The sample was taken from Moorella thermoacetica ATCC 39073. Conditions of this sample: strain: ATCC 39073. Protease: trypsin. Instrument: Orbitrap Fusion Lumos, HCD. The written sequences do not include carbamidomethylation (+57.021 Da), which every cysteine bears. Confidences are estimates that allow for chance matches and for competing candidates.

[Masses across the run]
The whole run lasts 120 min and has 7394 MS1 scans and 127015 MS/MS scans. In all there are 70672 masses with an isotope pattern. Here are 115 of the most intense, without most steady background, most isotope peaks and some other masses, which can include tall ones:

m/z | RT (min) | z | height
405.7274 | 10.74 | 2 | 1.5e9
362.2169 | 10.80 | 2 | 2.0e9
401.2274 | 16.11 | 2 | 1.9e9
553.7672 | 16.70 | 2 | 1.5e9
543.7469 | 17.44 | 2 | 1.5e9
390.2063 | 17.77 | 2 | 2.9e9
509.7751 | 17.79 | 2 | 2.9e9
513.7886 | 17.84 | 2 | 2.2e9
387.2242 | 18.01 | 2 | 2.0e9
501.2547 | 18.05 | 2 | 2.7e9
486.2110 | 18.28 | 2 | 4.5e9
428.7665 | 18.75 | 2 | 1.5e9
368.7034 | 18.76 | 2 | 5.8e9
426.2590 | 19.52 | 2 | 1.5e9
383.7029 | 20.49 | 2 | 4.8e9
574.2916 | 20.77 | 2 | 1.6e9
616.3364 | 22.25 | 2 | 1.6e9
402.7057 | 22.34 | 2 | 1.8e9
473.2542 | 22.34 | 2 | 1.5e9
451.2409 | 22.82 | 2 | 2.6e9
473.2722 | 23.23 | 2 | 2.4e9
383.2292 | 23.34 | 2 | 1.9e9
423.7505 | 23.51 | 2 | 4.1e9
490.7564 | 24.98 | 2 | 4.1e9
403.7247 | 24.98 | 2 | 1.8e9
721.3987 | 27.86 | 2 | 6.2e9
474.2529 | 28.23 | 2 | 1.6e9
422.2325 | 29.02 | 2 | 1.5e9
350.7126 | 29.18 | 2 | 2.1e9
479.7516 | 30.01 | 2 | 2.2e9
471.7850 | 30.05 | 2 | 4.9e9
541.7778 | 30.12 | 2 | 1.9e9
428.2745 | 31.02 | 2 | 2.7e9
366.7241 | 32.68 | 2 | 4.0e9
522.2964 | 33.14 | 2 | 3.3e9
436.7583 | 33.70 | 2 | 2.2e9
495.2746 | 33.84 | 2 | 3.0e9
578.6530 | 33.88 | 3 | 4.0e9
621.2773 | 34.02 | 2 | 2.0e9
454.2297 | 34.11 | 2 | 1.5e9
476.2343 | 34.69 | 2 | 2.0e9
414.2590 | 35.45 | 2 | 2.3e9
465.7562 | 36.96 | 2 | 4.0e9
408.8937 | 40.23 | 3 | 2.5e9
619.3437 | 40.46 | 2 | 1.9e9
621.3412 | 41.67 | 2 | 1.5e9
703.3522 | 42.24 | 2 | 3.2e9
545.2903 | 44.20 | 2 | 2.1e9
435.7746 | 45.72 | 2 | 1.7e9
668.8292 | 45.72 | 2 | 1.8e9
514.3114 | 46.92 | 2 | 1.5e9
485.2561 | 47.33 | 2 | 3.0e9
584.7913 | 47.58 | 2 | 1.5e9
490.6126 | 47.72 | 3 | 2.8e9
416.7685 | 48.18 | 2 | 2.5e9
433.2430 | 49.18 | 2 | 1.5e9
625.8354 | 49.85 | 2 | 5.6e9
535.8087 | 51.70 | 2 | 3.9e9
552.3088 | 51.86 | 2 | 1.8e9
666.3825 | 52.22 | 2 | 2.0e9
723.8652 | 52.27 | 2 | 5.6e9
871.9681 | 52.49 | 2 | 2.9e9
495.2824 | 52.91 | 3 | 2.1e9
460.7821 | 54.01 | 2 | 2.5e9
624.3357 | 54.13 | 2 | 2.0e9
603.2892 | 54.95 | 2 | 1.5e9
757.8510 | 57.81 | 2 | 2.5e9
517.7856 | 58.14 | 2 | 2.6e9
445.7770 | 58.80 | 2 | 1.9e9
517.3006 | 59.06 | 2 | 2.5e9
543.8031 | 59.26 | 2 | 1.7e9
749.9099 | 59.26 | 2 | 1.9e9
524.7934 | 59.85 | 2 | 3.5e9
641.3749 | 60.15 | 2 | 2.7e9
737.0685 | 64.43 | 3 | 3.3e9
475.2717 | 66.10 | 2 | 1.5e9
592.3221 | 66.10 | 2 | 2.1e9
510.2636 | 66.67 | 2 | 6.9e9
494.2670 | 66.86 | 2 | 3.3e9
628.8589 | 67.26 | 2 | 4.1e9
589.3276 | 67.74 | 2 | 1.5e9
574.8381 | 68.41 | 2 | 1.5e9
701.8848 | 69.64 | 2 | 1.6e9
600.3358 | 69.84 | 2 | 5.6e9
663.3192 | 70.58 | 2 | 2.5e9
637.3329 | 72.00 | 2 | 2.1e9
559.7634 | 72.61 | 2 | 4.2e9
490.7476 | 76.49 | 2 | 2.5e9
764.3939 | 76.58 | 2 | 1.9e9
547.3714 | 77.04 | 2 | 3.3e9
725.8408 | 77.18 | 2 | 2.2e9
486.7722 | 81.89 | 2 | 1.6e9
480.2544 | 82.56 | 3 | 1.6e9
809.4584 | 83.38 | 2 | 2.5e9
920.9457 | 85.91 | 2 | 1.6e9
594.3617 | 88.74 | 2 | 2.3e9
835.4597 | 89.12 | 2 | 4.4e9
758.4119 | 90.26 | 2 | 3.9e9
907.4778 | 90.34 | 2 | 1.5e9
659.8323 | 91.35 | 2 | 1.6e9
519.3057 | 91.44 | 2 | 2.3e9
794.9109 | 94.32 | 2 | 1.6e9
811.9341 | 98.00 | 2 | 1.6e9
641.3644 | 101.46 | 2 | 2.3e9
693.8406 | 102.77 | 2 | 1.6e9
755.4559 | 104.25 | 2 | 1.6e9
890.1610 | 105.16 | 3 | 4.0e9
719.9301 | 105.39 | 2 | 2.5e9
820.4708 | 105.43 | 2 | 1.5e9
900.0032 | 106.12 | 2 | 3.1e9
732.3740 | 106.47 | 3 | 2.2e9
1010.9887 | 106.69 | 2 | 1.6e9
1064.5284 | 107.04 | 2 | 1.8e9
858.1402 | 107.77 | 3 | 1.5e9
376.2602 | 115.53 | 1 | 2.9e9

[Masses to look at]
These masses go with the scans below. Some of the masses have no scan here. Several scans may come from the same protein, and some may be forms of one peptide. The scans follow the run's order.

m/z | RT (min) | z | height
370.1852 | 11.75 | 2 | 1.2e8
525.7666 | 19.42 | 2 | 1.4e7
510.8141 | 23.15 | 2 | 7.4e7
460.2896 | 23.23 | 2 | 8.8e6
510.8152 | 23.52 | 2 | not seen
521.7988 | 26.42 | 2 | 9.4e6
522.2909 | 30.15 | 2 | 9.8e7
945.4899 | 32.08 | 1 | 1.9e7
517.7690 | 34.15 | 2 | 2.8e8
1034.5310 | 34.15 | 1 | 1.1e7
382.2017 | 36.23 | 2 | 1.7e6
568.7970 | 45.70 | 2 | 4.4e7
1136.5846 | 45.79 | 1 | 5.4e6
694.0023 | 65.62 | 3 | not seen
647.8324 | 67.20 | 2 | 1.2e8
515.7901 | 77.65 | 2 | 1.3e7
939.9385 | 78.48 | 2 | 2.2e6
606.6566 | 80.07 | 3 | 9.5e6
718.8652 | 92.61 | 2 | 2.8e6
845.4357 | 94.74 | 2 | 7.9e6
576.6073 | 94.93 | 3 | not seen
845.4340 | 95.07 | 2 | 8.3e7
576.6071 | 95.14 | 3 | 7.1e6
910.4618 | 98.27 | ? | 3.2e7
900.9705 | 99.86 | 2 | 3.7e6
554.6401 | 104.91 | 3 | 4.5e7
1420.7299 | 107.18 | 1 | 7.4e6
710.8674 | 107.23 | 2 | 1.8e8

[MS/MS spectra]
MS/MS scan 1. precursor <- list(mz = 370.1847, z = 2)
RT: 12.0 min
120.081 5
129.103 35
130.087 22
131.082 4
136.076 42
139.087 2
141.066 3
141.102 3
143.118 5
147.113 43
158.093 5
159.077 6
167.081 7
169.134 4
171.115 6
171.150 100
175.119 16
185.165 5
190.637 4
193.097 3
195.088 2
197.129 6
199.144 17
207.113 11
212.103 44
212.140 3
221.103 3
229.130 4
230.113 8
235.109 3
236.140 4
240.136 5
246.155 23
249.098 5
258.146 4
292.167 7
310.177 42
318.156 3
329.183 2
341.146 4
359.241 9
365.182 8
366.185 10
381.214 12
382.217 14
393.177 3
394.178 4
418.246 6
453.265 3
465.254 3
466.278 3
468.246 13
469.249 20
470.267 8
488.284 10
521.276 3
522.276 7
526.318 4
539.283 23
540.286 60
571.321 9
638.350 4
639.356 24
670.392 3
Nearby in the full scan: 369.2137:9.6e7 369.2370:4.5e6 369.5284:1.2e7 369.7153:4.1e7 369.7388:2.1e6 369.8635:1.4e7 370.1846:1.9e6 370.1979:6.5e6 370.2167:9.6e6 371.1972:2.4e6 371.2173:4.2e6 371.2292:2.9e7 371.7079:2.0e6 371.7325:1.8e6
Annotation:
mz,ion
120.081,immonium F
129.103,y1-H2O
130.087,y1-NH3
131.082,a2
141.066,b2-H2O
147.113,y1
159.077,b2
Candidate: ASFEASK
Confidence in the match: more likely than not
Could also be: nothing close
Likely co-fragmented peptide: VVASAYK (2+), giving b2 199.144, y2 310.177, y3 381.214, y4 468.246, y5 539.283, y6 638.350

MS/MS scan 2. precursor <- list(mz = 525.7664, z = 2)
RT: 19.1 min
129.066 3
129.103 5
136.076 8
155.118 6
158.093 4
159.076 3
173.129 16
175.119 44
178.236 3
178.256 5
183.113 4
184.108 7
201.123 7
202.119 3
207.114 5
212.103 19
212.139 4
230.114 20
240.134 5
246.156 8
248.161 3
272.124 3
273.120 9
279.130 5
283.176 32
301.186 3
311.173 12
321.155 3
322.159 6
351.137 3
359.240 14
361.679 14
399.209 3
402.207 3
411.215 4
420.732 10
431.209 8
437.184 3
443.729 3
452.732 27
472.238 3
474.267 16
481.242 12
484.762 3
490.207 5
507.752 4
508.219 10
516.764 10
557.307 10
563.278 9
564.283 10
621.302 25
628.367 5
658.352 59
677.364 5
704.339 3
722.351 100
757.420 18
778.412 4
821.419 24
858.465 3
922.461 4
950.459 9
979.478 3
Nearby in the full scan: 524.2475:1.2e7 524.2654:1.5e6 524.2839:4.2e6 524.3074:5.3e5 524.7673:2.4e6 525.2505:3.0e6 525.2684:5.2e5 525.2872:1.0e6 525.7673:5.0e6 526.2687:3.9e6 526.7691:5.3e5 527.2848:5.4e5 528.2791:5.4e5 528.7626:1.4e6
Annotation:
mz,ion
129.066,b2
158.093,y1-NH3
159.076,int. GT
173.129,int. TV-CO
175.119,y1
183.113,int. TV-H2O
201.123,int. TV
202.119,a3
212.103,b3-H2O
230.114,b3
246.156,y2
311.173,b4-H2O
359.240,y3
361.679,y6^2
402.207,y7-H2O^2
411.215,y7^2
452.732,y8-H2O^2
474.267,y4
481.242,y9-H2O^2
516.764,precursor-H2O^2
557.307,y5-CH4SO
621.302,y5
658.352,y6-CH4SO
704.339,y6-H2O
722.351,y6
757.420,y7-CH4SO
821.419,y7
858.465,y8-CH4SO
922.461,y8
Candidate: AGTVTM(+15.99)DIAR
Confidence in the match: almost certain
Could also be: nothing close

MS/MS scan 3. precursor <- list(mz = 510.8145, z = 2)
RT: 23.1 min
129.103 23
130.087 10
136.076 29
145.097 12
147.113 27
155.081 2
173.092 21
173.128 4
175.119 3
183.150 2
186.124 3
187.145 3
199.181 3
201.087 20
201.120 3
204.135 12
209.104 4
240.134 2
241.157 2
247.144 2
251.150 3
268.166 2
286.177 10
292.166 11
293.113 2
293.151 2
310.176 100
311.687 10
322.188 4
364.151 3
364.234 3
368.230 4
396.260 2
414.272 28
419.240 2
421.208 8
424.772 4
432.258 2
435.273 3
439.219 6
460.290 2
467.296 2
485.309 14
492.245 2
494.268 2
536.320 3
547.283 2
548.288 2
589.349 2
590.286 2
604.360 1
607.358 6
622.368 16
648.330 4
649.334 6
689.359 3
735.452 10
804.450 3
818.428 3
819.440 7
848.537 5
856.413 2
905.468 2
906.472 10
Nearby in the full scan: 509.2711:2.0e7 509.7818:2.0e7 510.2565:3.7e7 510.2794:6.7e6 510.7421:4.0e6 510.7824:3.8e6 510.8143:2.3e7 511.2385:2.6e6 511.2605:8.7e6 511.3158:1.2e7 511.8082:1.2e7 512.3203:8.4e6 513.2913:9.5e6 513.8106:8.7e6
Annotation:
mz,ion
129.103,y1-H2O
130.087,y1-NH3
145.097,a2
147.113,y1
155.081,b2-H2O
173.092,b2
186.124,y2-H2O
204.135,y2
268.166,b3-H2O
286.177,b3
311.687,y6^2
322.188,int. IHA
364.234,int. IIH
368.230,y7^2
396.260,y4-H2O
414.272,y4
419.240,int. IHAP
424.772,y8^2
435.273,int. AIIH
460.290,y9^2
485.309,y5
536.320,b5
589.349,b6-H2O
607.358,b6
622.368,y6
735.452,y7
848.537,y8
Candidate: TAIIHAPIGK
Confidence in the match: almost certain
Could also be: nothing close

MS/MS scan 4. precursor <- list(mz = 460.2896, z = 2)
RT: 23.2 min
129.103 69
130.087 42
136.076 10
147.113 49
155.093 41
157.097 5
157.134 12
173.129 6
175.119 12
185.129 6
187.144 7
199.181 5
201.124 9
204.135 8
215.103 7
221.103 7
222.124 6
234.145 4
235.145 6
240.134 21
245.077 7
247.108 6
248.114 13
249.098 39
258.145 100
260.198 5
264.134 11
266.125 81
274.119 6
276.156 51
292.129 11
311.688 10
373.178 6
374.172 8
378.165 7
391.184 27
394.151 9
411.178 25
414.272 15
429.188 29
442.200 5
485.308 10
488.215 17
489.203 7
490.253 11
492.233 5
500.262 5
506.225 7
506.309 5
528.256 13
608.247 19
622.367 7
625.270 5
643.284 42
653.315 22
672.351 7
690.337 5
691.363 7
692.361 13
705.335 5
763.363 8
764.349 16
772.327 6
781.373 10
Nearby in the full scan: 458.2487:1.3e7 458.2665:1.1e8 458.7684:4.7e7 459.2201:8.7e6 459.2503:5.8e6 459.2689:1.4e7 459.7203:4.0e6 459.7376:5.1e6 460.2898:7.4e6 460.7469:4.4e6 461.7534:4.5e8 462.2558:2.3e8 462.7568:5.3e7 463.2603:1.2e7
Against scan 3, this peptide measures about 101.05 Da lighter. Recurring here: scan 3's y1, y2, y4, y5, y6 and y6^2. Moved by the same mass: scan 3's b3 to 185.129 (b2 here), b6 to 506.309 (b5 here).
Annotation:
mz,ion
129.103,y1-H2O
130.087,y1-NH3
147.113,y1
157.134,a2
185.129,b2
204.135,y2
311.688,y6^2
414.272,y4
485.308,y5
506.309,b5
622.367,y6
Candidate: AIIHAPIGK
Confidence in the match: almost certain
Could also be: nothing close

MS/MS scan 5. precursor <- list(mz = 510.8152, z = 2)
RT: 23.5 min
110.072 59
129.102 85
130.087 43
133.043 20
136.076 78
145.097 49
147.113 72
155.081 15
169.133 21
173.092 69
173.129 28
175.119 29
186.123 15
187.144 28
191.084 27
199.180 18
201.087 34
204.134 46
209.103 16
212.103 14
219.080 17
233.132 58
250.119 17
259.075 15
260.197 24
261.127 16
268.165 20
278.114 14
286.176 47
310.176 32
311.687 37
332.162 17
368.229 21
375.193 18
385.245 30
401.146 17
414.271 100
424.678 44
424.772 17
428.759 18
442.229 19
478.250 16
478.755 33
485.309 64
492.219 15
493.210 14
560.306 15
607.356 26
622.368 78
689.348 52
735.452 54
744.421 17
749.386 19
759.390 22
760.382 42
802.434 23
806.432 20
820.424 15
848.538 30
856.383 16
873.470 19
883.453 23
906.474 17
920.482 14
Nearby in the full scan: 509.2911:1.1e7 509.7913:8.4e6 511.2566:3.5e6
The same precursor as scan 3 and at about the same time. Recurring here: that scan's y4, y5, y6, y6^2, y7, y7^2, y8 and y8^2.
Annotation:
mz,ion
110.072,immonium H
129.102,y1-H2O
130.087,y1-NH3
145.097,a2
147.113,y1
155.081,b2-H2O
173.092,b2
186.123,y2-H2O
204.134,y2
209.103,int. HA
268.165,b3-H2O
286.176,b3
311.687,y6^2
368.229,y7^2
414.271,y4
424.772,y8^2
428.759,b9-H2O^2
485.309,y5
607.356,b6
622.368,y6
735.452,y7
848.538,y8
Candidate: TAIIHAPIGK
Confidence in the match: almost certain
Could also be: nothing close

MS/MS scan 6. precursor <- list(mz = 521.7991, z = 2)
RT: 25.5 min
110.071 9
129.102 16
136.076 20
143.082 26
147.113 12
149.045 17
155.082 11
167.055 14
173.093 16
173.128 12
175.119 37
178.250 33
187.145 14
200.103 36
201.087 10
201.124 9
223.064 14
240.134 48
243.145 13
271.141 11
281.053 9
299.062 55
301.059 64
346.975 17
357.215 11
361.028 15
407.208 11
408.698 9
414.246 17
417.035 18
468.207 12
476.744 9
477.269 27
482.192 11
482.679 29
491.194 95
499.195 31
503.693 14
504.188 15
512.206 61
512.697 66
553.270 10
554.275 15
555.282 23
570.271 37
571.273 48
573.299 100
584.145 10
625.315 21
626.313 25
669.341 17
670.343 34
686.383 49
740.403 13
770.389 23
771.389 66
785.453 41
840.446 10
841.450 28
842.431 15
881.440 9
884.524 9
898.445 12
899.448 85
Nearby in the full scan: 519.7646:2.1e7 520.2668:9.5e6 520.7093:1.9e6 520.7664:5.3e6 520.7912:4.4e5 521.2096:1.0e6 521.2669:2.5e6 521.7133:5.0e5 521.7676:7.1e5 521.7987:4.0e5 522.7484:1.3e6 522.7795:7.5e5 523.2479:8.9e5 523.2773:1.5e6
Annotation:
mz,ion
129.102,y1-H2O
147.113,y1
240.134,b3-H2O
357.215,b4
573.299,y6
686.383,y7
785.453,y8
884.524,y9
Candidate: GTVVLPNGTGK
Confidence in the match: almost certain
Could also be: nothing close
Likely co-fragmented peptide: AAGATVYMTR (2+), giving b2 143.082, y1 175.119, b3 200.103, b4 271.141, y3 407.208, y4 570.271, y5 669.341, y6 770.389, y8 898.445

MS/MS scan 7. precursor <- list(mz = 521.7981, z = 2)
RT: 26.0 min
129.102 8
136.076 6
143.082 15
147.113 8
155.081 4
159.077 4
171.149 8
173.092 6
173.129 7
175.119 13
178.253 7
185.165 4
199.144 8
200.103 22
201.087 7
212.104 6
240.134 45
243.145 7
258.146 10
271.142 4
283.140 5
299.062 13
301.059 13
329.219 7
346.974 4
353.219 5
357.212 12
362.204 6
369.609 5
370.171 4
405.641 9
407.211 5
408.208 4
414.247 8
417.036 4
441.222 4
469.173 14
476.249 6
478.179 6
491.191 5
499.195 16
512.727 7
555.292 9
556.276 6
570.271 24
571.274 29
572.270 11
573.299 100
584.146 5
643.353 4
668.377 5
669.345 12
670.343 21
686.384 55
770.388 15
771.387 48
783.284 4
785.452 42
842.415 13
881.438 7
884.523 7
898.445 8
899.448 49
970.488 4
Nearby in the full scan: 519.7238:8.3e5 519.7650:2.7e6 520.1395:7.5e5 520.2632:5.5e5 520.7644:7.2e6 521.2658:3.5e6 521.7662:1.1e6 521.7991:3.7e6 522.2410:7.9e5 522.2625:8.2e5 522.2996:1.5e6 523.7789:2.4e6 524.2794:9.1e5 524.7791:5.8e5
The same precursor as scan 6 and at about the same time. The peaks in common include scan 6's b4, y1, y6, y7, y8 and y9.
Annotation:
mz,ion
129.102,y1-H2O
147.113,y1
159.077,b2
240.134,b3-H2O
258.146,b3
329.219,a4
357.212,b4
362.204,y4
370.171,int. PNGT
476.249,y5
555.292,y6-H2O
556.276,y6-NH3
573.299,y6
668.377,y7-H2O
686.384,y7
785.452,y8
884.523,y9
Candidate: GTVVLPNGTGK
Confidence in the match: almost certain
Could also be: nothing close
Likely co-fragmented peptide: AAGATVYMTR (2+), giving b2 143.082, y1 175.119, b3 200.103, b4 271.142, y3 407.211, y4 570.271, y5 669.345, y6 770.388, y8 898.445

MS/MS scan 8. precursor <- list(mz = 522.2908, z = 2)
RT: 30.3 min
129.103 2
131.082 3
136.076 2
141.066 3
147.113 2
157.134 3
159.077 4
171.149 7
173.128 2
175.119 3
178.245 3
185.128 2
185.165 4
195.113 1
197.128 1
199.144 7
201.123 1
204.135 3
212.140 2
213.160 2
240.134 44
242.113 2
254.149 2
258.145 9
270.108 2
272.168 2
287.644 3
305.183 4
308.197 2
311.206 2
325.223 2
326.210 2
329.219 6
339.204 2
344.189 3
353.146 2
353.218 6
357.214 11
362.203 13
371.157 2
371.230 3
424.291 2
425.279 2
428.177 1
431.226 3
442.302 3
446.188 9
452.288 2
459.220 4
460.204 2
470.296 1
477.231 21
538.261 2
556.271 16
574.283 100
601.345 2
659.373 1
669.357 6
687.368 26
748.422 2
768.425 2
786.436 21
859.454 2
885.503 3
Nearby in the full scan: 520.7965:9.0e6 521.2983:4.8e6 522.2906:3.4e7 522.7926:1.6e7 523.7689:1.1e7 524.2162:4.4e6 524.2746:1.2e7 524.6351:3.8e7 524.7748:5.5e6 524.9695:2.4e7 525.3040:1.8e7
Relative to scan 6, this peptide measures about 0.98 Da heavier. Recurring here: scan 6's b4 and y1. Moved by the same mass: scan 6's y6 to 574.283, y7 to 687.368, y8 to 786.436, y9 to 885.503.
Annotation:
mz,ion
129.103,y1-H2O
131.082,a2
141.066,b2-H2O
147.113,y1
159.077,b2
171.149,int. VV-CO
173.128,int. TV-CO
185.165,int. VL-CO
199.144,int. VV
201.123,int. TV
204.135,y2
213.160,int. VL
240.134,b3-H2O
258.145,b3
270.108,int. PN(+0.98)G
287.644,y6^2
305.183,y3
329.219,a4
339.204,b4-H2O
344.189,y7^2
357.214,b4
362.203,y4
371.157,int. PN(+0.98)GT
428.177,int. PN(+0.98)GTG
442.302,a5
452.288,b5-H2O
459.220,y5-H2O
460.204,y5-NH3
470.296,b5
477.231,y5
556.271,y6-H2O
574.283,y6
669.357,y7-H2O
687.368,y7
768.425,y8-H2O
786.436,y8
885.503,y9
Candidate: GTVVLPN(+0.98)GTGK
Confidence in the match: almost certain
Could also be: nothing close

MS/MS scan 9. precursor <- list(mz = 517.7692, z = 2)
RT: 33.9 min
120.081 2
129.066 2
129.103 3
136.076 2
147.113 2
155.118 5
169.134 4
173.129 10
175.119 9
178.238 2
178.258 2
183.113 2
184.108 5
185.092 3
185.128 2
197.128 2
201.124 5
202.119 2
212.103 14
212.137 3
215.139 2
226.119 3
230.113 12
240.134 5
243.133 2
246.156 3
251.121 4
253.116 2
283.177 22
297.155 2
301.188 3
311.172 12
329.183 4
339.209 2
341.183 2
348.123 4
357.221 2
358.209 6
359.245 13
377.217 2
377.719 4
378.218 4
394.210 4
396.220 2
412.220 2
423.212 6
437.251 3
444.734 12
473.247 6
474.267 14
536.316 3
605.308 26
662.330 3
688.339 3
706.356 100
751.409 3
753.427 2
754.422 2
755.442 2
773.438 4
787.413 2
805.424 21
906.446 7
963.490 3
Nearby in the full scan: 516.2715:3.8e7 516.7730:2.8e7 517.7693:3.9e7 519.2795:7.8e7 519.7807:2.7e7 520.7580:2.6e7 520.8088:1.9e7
Against scan 2, the neutral mass is about 15.99 Da lighter. The peaks in common include scan 2's b2, b3, y1, y2, y3 and y4. Shifted by that mass: that scan's y5 to 605.308, y6 to 706.356, y7 to 805.424.
Annotation:
mz,ion
129.066,b2
173.129,int. TV-CO
175.119,y1
183.113,int. TV-H2O
185.128,int. IA
201.124,int. TV
202.119,a3
212.103,b3-H2O
230.113,b3
246.156,y2
301.188,a4
311.172,b4-H2O
329.183,b4
348.123,int. TMD
359.245,y3
394.210,y7-H2O^2
412.220,b5-H2O
444.734,y8-H2O^2
473.247,y9-H2O^2
474.267,y4
605.308,y5
688.339,y6-H2O
706.356,y6
787.413,y7-H2O
805.424,y7
963.490,y9
Candidate: AGTVTMDIAR
Confidence in the match: almost certain
Could also be: nothing close

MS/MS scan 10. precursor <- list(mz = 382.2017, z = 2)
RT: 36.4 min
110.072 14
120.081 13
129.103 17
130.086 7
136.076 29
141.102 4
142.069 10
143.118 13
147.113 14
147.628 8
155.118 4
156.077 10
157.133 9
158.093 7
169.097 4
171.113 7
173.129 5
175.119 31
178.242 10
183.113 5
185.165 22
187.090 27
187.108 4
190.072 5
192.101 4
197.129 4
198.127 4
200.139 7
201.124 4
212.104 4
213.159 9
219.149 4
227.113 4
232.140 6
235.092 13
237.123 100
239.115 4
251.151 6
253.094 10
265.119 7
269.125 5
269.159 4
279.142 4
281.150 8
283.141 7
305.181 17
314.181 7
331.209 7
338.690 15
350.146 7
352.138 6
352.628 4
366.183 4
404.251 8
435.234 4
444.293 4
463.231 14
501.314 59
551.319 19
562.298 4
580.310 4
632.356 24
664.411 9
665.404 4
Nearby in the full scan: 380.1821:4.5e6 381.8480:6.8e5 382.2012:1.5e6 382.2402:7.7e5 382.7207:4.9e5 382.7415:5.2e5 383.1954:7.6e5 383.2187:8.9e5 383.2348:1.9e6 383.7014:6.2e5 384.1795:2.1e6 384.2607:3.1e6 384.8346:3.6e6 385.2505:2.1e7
Annotation:
mz,ion
158.093,y1-NH3
175.119,y1
232.140,y2
235.092,a2
314.181,y3-NH3
331.209,y3
444.293,y4
501.314,y5
632.356,y6
Candidate: MMGLVGR
Confidence in the match: almost certain
Could also be: nothing close

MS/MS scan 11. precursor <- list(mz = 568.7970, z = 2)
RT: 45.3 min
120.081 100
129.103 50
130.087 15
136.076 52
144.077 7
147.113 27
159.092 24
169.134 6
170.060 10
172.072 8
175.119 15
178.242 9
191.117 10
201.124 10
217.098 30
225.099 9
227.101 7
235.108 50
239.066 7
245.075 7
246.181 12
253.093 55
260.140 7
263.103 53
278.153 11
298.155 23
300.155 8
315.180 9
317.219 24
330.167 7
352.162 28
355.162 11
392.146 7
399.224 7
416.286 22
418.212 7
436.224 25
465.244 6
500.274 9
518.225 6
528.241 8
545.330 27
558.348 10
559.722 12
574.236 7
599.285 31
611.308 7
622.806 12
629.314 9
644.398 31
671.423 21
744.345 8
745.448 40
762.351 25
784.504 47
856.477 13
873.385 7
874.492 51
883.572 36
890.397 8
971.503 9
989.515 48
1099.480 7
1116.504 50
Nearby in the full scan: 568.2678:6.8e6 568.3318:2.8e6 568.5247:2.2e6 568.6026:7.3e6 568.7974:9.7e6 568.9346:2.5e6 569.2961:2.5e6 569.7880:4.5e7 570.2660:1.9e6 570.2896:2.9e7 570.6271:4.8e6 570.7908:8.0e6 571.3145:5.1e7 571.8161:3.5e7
Annotation:
mz,ion
120.081,immonium F
129.103,y1-H2O
130.087,y1-NH3
147.113,y1
201.124,int. TV
235.108,a2
245.075,int. DE
246.181,y2
263.103,b2
300.155,int. EVA
317.219,y3
330.167,int. ETV
392.146,b3
399.224,int. VEVA
416.286,y4
545.330,y5
644.398,y6
745.448,y7
856.477,y8-H2O
874.492,y8
971.503,y9-H2O
989.515,y9
Candidate: FDETVEVAVK
Confidence in the match: almost certain
Could also be: nothing close
Likely co-fragmented peptide: DHVLLQAIAR (2+), giving y1 175.119, b2 253.093, b3 352.162, b4 465.244, y6 671.423, y7 784.504, y8 883.572

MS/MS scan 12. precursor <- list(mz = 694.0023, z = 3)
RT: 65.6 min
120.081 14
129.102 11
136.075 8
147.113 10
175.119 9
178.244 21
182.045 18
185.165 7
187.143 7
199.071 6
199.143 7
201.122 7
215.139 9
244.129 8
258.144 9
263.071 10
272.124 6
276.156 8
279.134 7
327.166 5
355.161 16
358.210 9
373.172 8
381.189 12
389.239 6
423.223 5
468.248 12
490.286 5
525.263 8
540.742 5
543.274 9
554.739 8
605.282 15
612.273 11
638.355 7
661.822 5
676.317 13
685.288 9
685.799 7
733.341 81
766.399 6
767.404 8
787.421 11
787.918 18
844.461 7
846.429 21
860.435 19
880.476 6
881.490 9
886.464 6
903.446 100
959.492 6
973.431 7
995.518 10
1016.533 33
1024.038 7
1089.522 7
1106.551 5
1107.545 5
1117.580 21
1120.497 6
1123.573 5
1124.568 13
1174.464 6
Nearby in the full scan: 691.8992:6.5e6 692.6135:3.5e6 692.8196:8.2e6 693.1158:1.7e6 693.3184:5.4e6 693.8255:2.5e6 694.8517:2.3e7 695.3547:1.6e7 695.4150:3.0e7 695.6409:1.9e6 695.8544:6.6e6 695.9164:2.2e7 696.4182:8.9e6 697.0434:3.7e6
Annotation:
mz,ion
120.081,immonium F
129.102,y1-H2O
147.113,y1
258.144,y2-H2O
276.156,y2
860.435,y8
959.492,y9
Candidate: AKEAEEAGADFVGAEDLVEK as its M+2 isotope
Confidence in the match: about even
Could also be: nothing close

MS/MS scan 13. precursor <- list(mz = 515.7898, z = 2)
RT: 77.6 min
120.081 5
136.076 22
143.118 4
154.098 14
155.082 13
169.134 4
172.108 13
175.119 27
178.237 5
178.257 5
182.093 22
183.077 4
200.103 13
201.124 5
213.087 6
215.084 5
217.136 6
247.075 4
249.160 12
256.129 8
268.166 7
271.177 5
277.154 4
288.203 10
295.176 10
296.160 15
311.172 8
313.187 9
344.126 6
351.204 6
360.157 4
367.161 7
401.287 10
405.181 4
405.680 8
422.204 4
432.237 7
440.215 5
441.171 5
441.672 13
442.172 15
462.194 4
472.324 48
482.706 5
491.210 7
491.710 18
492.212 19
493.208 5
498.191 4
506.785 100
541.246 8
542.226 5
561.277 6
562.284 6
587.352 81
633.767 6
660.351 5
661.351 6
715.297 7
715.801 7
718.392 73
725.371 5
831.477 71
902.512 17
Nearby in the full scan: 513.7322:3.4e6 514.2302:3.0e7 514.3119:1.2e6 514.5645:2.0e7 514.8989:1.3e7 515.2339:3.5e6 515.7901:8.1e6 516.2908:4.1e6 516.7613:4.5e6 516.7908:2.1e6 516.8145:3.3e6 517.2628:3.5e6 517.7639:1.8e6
Annotation:
mz,ion
172.108,a2
175.119,y1
182.093,b2-H2O
183.077,b2-NH3
200.103,b2
247.075,int. MD
271.177,y2-NH3
288.203,y2
295.176,b3-H2O
296.160,b3-NH3
313.187,b3
360.157,int. LMD
401.287,y3
472.324,y4
506.785,precursor-H2O^2
541.246,b5-H2O
542.226,b5-NH3
587.352,y5
718.392,y6
725.371,b7-H2O
831.477,y7
902.512,y8
Candidate: QALMDALLR
Confidence in the match: almost certain
Could also be: nothing close

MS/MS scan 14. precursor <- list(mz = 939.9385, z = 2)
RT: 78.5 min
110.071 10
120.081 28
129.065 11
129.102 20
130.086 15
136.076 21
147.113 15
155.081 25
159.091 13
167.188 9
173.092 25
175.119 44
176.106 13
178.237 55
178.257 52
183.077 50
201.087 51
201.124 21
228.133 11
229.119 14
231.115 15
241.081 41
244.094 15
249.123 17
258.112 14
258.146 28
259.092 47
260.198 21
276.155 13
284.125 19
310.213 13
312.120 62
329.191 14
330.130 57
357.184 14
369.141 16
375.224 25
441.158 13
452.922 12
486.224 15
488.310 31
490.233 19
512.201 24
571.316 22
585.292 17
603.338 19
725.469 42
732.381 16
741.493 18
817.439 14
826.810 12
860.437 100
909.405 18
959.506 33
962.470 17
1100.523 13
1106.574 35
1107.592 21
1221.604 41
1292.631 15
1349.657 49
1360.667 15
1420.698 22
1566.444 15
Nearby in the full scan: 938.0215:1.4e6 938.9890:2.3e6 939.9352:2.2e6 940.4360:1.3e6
Annotation:
mz,ion
120.081,immonium F
129.065,int. AG
129.102,y1-H2O
130.086,y1-NH3
147.113,y1
173.092,a2
183.077,b2-H2O
201.087,b2
201.124,int. DL-CO
228.133,int. VGA
229.119,int. DL
241.081,int. EE-H2O
244.094,int. GAD
258.146,y2-H2O
259.092,int. EE
276.155,y2
312.120,b3-H2O
330.130,b3
375.224,y3
441.158,b4-H2O
488.310,y4
512.201,b5-H2O
603.338,y5
732.381,y6
860.437,y8
959.506,y9
1106.574,y10
1221.604,y11
1292.631,y12
1349.657,y13
1420.698,y14
Candidate: EAEEAGADFVGAEDLVEK
Confidence in the match: almost certain
Could also be: nothing close

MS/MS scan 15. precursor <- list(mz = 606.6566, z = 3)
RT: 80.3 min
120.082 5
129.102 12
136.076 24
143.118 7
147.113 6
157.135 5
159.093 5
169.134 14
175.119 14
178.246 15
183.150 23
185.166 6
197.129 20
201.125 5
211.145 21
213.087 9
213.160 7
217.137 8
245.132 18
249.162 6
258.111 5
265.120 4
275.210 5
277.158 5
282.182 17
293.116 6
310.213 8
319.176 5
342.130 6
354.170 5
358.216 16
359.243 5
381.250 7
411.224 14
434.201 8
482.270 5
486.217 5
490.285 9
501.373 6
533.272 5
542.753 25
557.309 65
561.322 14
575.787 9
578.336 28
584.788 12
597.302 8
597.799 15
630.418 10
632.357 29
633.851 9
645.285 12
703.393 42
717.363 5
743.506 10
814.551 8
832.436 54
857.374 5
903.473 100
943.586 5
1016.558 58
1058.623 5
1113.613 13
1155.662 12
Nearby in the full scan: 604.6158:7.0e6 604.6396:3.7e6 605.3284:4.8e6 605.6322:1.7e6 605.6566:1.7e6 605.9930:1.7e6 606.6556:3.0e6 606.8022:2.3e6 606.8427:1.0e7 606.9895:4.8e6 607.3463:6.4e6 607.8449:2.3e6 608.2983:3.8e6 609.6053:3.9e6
Annotation:
mz,ion
129.102,y1-H2O
136.076,immonium Y
147.113,y1
258.111,b2
275.210,y2
354.170,b3-NH3
501.373,y4
578.336,y10^2
630.418,y5
633.851,y11-H2O^2
645.285,b5-H2O
743.506,y6
814.551,y7
857.374,b7-H2O
943.586,y8
1058.623,y9
1155.662,y10
Candidate: QELYEPDEAIELLKK
Confidence in the match: almost certain
Could also be: nothing close
Likely co-fragmented peptide: VPLAEAAAMALR (2+), giving y1 175.119, b2 197.129, b3 310.213, y3 359.243, b4 381.250, y4 490.285, y5 561.322, y6 632.357, y7 703.393, y8 832.436, y9 903.473, y10 1016.558, y11 1113.613

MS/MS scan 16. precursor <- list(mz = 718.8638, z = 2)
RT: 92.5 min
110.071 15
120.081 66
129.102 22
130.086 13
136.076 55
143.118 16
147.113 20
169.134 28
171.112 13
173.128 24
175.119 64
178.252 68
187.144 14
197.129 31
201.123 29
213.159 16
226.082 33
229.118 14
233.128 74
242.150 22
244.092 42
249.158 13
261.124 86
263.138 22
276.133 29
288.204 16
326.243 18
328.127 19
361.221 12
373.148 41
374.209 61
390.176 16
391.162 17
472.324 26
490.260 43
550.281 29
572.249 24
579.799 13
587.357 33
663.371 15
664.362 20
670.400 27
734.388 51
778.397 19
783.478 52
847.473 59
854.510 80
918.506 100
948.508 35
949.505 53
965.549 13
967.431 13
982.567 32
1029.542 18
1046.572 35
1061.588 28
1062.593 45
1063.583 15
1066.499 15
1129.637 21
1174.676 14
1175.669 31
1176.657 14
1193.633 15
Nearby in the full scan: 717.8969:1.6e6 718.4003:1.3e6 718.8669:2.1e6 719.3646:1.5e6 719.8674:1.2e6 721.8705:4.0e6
Against scan 13, the neutral mass is about 406.15 Da heavier. Recurring here: scan 13's y1, y2, y4 and y5.
Annotation:
mz,ion
120.081,immonium F
175.119,y1
226.082,b2-H2O
244.092,b2
288.204,y2
373.148,b3-H2O
390.176,int. NFQ
391.162,b3
472.324,y4
572.249,b5-H2O
587.357,y5
734.388,y6
783.478,y7-CH4SO
847.473,y7
854.510,y8-CH4SO
918.506,y8
982.567,y9-CH4SO
1029.542,y9-NH3
1046.572,y9
1129.637,y10-CH4SO
1193.633,y10
Candidate: ENFQALM(+15.99)DALLR
Confidence in the match: almost certain
Could also be: nothing close
Likely co-fragmented peptide: PYLLGIDIGTSGTK (2+), giving y1 147.113, b2 261.124, b3 374.209, y6 550.281, y7 663.371, y8 778.397, y10 948.508, y11 1061.588, y12 1174.676

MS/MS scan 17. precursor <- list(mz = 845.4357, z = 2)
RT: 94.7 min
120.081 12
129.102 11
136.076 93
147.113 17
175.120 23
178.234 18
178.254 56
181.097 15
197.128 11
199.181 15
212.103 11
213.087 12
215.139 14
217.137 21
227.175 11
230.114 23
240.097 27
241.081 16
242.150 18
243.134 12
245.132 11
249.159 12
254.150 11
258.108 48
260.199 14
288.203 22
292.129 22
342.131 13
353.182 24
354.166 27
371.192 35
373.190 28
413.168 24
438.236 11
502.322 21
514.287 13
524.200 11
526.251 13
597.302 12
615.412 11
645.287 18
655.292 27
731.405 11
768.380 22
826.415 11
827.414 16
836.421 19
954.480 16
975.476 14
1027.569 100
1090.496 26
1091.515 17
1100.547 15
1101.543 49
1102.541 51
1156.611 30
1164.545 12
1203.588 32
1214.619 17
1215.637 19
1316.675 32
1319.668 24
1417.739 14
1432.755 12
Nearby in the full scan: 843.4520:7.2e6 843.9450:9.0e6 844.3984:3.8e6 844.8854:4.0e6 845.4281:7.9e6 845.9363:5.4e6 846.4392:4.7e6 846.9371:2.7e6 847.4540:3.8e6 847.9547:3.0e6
Against scan 15, this peptide measures about 128.09 Da lighter. Recurring here: scan 15's b2 and y1. Shifted by that mass, divided by the ion's charge: that scan's y5 to 502.322 (y4 here), y6 to 615.412 (y5 here), y10 to 1027.569 (y9 here), y10^2 to 514.287 (y9^2 here).
Annotation:
mz,ion
129.102,y1-H2O
136.076,immonium Y
147.113,y1
199.181,int. LL-CO
213.087,int. PD
215.139,int. EL-CO
227.175,int. LL
230.114,a2
240.097,b2-H2O
241.081,b2-NH3
243.134,int. EL
258.108,b2
260.199,y2
342.131,int. EPD
353.182,b3-H2O
354.166,b3-NH3
371.192,b3
413.168,int. PDEA
502.322,y4
514.287,y9^2
526.251,int. PDEAI
615.412,y5
645.287,b5-H2O
655.292,int. PDEAIE
836.421,precursor-H2O^2
1027.569,y9
1156.611,y10
1319.668,y11
1432.755,y12
Candidate: QELYEPDEAIELLK
Confidence in the match: almost certain
Could also be: nothing close

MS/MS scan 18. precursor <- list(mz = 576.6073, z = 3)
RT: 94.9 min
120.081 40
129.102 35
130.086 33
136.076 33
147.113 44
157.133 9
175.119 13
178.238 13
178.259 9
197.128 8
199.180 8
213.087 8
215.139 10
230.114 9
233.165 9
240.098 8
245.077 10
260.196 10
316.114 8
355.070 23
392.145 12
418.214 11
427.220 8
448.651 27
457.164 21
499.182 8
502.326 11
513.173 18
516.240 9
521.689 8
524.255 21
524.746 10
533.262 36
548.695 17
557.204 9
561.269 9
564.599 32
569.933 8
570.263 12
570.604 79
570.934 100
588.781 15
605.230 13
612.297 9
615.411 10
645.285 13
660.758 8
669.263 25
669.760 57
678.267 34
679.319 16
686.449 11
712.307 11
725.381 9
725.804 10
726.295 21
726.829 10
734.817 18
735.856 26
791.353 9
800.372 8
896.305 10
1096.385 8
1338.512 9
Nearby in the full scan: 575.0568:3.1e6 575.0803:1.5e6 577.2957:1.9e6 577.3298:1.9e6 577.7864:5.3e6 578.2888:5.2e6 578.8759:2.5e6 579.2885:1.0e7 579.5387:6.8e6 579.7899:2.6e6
Relative to scan 17, this peptide measures about 37.94 Da heavier. Recurring here: that scan's y1, y2, y4 and y5. Shifted by that mass, divided by the ion's charge: that scan's y9^2 to 533.262.
Annotation:
mz,ion
129.102,y1-H2O
130.086,y1-NH3
136.076,immonium Y
147.113,y1
230.114,a2
240.098,b2-H2O
260.196,y2
502.326,y4
516.240,b4-H2O
524.255,y9-H2O^2
524.746,y9-NH3^2
533.262,y9^2
570.604,precursor-H2O^3
570.934,precursor-NH3^3
588.781,y10-H2O^2
615.411,y5
645.285,b5-H2O
679.319,y11^2
686.449,y6
735.856,y12^2
800.372,y13^2
896.305,b7-NH3
1096.385,b9-NH3
1338.512,b11-NH3
Candidate: QELYEPDEAIELLK plus a calcium ion in place of two protons (+37.947 Da), site not determined
Confidence in the match: highly likely
Could also be: nothing close

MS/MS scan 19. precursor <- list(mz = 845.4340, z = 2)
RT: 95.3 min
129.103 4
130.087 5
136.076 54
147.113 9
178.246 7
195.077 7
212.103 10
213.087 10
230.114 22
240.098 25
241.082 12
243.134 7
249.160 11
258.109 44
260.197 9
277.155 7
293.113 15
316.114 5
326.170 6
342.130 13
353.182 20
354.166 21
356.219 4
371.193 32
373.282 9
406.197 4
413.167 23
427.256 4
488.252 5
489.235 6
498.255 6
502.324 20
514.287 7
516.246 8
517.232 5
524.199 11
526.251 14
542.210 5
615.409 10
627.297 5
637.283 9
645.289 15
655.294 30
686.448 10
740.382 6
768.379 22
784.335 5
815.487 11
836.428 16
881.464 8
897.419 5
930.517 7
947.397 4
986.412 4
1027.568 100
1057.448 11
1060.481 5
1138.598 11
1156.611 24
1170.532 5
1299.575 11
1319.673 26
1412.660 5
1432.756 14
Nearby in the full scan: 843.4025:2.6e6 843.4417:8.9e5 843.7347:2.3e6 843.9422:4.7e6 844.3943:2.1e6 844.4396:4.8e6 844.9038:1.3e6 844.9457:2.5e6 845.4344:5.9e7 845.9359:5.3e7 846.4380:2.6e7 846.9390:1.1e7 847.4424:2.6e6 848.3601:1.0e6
The same precursor as scan 17. Shared peaks include that scan's y2, y4, y5, y9, y9^2, y10, y11 and y12.
Annotation:
mz,ion
129.103,y1-H2O
130.087,y1-NH3
136.076,immonium Y
147.113,y1
213.087,int. PD
230.114,a2
240.098,b2-H2O
241.082,b2-NH3
243.134,int. EL
249.160,int. LY-CO
258.109,b2
260.197,y2
277.155,int. LY
293.113,int. YE
316.114,int. DEA
342.130,int. EPD
353.182,b3-H2O
354.166,b3-NH3
356.219,int. IEL
371.193,b3
373.282,y3
406.197,int. ELY
413.167,int. PDEA
427.256,int. AIEL
502.324,y4
514.287,y9^2
516.246,b4-H2O
517.232,b4-NH3
526.251,int. PDEAI
615.409,y5
645.289,b5-H2O
655.294,int. PDEAIE
686.448,y6
815.487,y7
836.428,precursor-H2O^2
930.517,y8
986.412,b8-H2O
1027.568,y9
1057.448,b9-H2O
1138.598,y10-H2O
1156.611,y10
1170.532,b10-H2O
1299.575,b11-H2O
1319.673,y11
1412.660,b12-H2O
1432.756,y12
Candidate: QELYEPDEAIELLK
Confidence in the match: almost certain
Could also be: nothing close

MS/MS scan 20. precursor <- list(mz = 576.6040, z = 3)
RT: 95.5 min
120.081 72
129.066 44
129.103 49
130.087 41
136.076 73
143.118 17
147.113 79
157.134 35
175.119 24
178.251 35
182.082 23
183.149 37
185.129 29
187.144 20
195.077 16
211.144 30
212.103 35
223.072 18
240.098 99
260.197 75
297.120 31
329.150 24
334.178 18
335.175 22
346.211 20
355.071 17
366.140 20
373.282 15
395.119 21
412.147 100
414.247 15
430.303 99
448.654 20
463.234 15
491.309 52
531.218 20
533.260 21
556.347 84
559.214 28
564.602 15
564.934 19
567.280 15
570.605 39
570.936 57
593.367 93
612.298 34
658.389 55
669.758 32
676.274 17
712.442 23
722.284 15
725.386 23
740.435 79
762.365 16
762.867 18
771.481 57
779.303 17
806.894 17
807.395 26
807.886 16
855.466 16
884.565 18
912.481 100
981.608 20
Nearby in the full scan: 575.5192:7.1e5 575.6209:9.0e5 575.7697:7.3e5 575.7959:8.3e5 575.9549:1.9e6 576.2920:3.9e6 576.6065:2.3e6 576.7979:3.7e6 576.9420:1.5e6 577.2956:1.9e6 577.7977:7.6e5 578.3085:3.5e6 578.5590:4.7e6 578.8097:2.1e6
Annotation:
mz,ion
129.103,y1-H2O
130.087,y1-NH3
136.076,immonium Y
147.113,y1
187.144,y3^2
240.098,b2-H2O
260.197,y2
373.282,y3
533.260,y9^2
570.605,precursor-H2O^3
570.936,precursor-NH3^3
Candidate: QELYEPDEAIELLK + a calcium ion in place of two protons (+37.947 Da) (site open)
Confidence in the match: less likely
Could also be: nothing close

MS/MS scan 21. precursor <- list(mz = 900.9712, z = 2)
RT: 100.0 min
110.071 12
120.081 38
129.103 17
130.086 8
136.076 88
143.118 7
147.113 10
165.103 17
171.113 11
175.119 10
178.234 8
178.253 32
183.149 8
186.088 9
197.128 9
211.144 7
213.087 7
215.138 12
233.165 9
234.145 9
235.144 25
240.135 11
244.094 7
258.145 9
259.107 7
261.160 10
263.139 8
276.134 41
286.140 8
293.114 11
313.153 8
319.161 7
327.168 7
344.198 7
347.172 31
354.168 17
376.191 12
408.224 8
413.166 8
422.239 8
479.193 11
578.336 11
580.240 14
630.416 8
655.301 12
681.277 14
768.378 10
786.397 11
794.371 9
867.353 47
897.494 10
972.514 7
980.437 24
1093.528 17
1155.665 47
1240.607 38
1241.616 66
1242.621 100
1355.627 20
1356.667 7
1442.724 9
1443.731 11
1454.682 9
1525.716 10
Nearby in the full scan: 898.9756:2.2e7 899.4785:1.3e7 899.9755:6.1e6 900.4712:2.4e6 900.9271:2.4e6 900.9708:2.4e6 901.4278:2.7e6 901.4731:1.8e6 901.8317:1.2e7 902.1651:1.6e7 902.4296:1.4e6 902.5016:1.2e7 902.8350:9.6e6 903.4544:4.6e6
Compared with scan 15, the neutral mass is about 17.02 Da lighter. Recurring here: scan 15's y1, y5, y10 and y10^2.
Annotation:
mz,ion
129.103,y1-H2O
130.086,y1-NH3
136.076,immonium Y
147.113,y1
213.087,a2
354.168,b3
578.336,y10^2
630.416,y5
1155.665,y10
Candidate: (-17.03)-QELYEPDEAIELLKK
Confidence in the match: highly likely
Could also be: nothing close

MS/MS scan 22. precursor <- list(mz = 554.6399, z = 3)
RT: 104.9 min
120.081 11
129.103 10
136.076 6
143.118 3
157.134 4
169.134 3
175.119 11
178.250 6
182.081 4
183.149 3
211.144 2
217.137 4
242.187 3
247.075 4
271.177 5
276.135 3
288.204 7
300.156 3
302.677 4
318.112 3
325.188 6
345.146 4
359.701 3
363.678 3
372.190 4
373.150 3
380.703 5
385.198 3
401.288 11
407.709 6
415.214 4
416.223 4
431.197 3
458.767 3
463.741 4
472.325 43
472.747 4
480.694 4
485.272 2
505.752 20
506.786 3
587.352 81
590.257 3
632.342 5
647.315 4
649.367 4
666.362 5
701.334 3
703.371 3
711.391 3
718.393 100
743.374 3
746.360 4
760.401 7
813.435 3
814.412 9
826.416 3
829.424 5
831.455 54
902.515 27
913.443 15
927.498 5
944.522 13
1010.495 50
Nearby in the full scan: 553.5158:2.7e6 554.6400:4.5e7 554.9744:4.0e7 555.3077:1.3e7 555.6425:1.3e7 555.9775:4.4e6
Compared with scan 13, the neutral mass is about 631.33 Da heavier. The peaks in common include scan 13's y1, y2, y3, y4, y5, y6 and y8. Shifted by that mass: that scan's b3 to 944.522 (b8 here).
Annotation:
mz,ion
120.081,immonium F
175.119,y1
242.187,b2
247.075,int. MD
271.177,y2-NH3
276.135,int. FQ
288.204,y2
300.156,int. DAL
318.112,int. MDA
359.701,y6^2
372.190,b6-NH3^2
380.703,b6^2
401.288,y3
407.709,b7-NH3^2
416.223,b7^2
431.197,int. ALMD
472.325,y4
485.272,b4
506.786,y9-H2O^2
587.352,y5
632.342,b5
718.393,y6
743.374,b6-NH3
760.401,b6
813.435,b7-H2O
814.412,b7-NH3
831.455,precursor^2
902.515,y8
927.498,b8-NH3
944.522,b8
Candidate: LKENFQALMDALLR
Confidence in the match: almost certain
Could also be: nothing close

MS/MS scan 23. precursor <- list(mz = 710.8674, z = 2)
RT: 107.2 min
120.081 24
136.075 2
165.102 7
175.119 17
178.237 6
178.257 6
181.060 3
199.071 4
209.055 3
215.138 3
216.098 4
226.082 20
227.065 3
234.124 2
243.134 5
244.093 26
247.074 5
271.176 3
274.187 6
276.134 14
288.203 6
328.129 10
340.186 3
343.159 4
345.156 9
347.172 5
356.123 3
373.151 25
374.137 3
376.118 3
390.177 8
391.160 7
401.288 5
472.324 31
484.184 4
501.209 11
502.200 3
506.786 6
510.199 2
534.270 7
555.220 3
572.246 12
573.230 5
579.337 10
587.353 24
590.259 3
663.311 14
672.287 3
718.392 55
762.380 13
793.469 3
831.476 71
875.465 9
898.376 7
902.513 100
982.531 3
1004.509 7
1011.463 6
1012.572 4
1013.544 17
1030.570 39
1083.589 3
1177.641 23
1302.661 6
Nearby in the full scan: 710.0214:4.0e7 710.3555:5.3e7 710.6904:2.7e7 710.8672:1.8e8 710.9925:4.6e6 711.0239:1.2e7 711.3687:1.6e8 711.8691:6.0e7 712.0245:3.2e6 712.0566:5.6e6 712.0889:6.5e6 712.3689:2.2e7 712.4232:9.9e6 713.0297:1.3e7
Relative to scan 16, this peptide measures about 15.99 Da lighter. Recurring here: scan 16's b2, b3, y1, y2, y4 and y5. Moved by the same mass: scan 16's y6 to 718.392, y7 to 831.476, y8 to 902.513, y9 to 1030.570, y10 to 1177.641.
Annotation:
mz,ion
120.081,immonium F
175.119,y1
216.098,a2
226.082,b2-H2O
227.065,b2-NH3
244.093,b2
247.074,int. MD
271.176,y2-NH3
276.134,int. FQ
288.203,y2
347.172,int. FQA
373.151,b3-H2O
374.137,b3-NH3
390.177,int. NFQ
391.160,b3
401.288,y3
472.324,y4
501.209,b4-H2O
506.786,y9-H2O^2
572.246,b5-H2O
573.230,b5-NH3
587.353,y5
590.259,b5
718.392,y6
831.476,y7
902.513,y8
1013.544,y9-NH3
1030.570,y9
1177.641,y10
Candidate: ENFQALMDALLR
Confidence in the match: almost certain
Could also be: nothing close

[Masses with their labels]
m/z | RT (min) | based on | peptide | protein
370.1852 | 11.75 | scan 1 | ASFEASK (uncertain) | rplA, if the peptide is right
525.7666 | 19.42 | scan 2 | AGTVTM(+15.99)DIAR | rplA
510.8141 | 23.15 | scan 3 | TAIIHAPIGK | rplA
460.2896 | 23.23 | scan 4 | AIIHAPIGK | rplA
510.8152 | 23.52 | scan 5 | TAIIHAPIGK | rplA
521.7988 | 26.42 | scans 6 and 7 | GTVVLPNGTGK | rplA
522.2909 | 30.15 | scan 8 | GTVVLPN(+0.98)GTGK | rplA
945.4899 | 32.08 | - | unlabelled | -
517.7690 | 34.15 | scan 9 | AGTVTMDIAR | rplA
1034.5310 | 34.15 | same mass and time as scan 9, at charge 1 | AGTVTMDIAR | rplA
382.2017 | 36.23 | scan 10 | MMGLVGR | rplA
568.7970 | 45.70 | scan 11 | FDETVEVAVK | rplA
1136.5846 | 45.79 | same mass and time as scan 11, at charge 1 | FDETVEVAVK | rplA
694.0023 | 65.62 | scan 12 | AKEAEEAGADFVGAEDLVEK as its M+2 isotope (uncertain) | rplA, if the peptide is right
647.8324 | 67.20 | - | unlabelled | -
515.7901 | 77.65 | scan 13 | QALMDALLR | rplA
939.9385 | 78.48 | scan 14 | EAEEAGADFVGAEDLVEK | rplA
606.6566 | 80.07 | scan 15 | QELYEPDEAIELLKK | rplA
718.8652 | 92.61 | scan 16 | ENFQALM(+15.99)DALLR | rplA
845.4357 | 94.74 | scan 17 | QELYEPDEAIELLK | rplA
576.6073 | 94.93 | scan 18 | QELYEPDEAIELLK with a calcium ion in place of two protons (+37.947 Da) (unlocalised) | rplA
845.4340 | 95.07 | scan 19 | QELYEPDEAIELLK | rplA
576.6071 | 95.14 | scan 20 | QELYEPDEAIELLK with a calcium ion in place of two protons (+37.947 Da) (unlocalised) (only a guess) | rplA, if the peptide is right
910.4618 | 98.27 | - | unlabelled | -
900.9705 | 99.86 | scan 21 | (-17.03)-QELYEPDEAIELLKK | rplA
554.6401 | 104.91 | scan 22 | LKENFQALMDALLR | rplA
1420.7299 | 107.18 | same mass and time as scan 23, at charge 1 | ENFQALMDALLR | rplA
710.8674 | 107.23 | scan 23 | ENFQALMDALLR | rplA

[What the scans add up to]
- Scans 2, 3, 4, 5, 6, 7, 8, 9, 10, 11, 13, 14, 15, 16, 17, 18, 19, 21, 22 and 23: 12 peptides of Large ribosomal subunit protein uL1 (rplA, Q2RFN6). These scans cover residues 18-32, 38-47, 61-71, 86-103, 120-126, 142-151, 168-177 and 185-198 of its 231 residues. Scans 1, 12 and 20 may belong here too.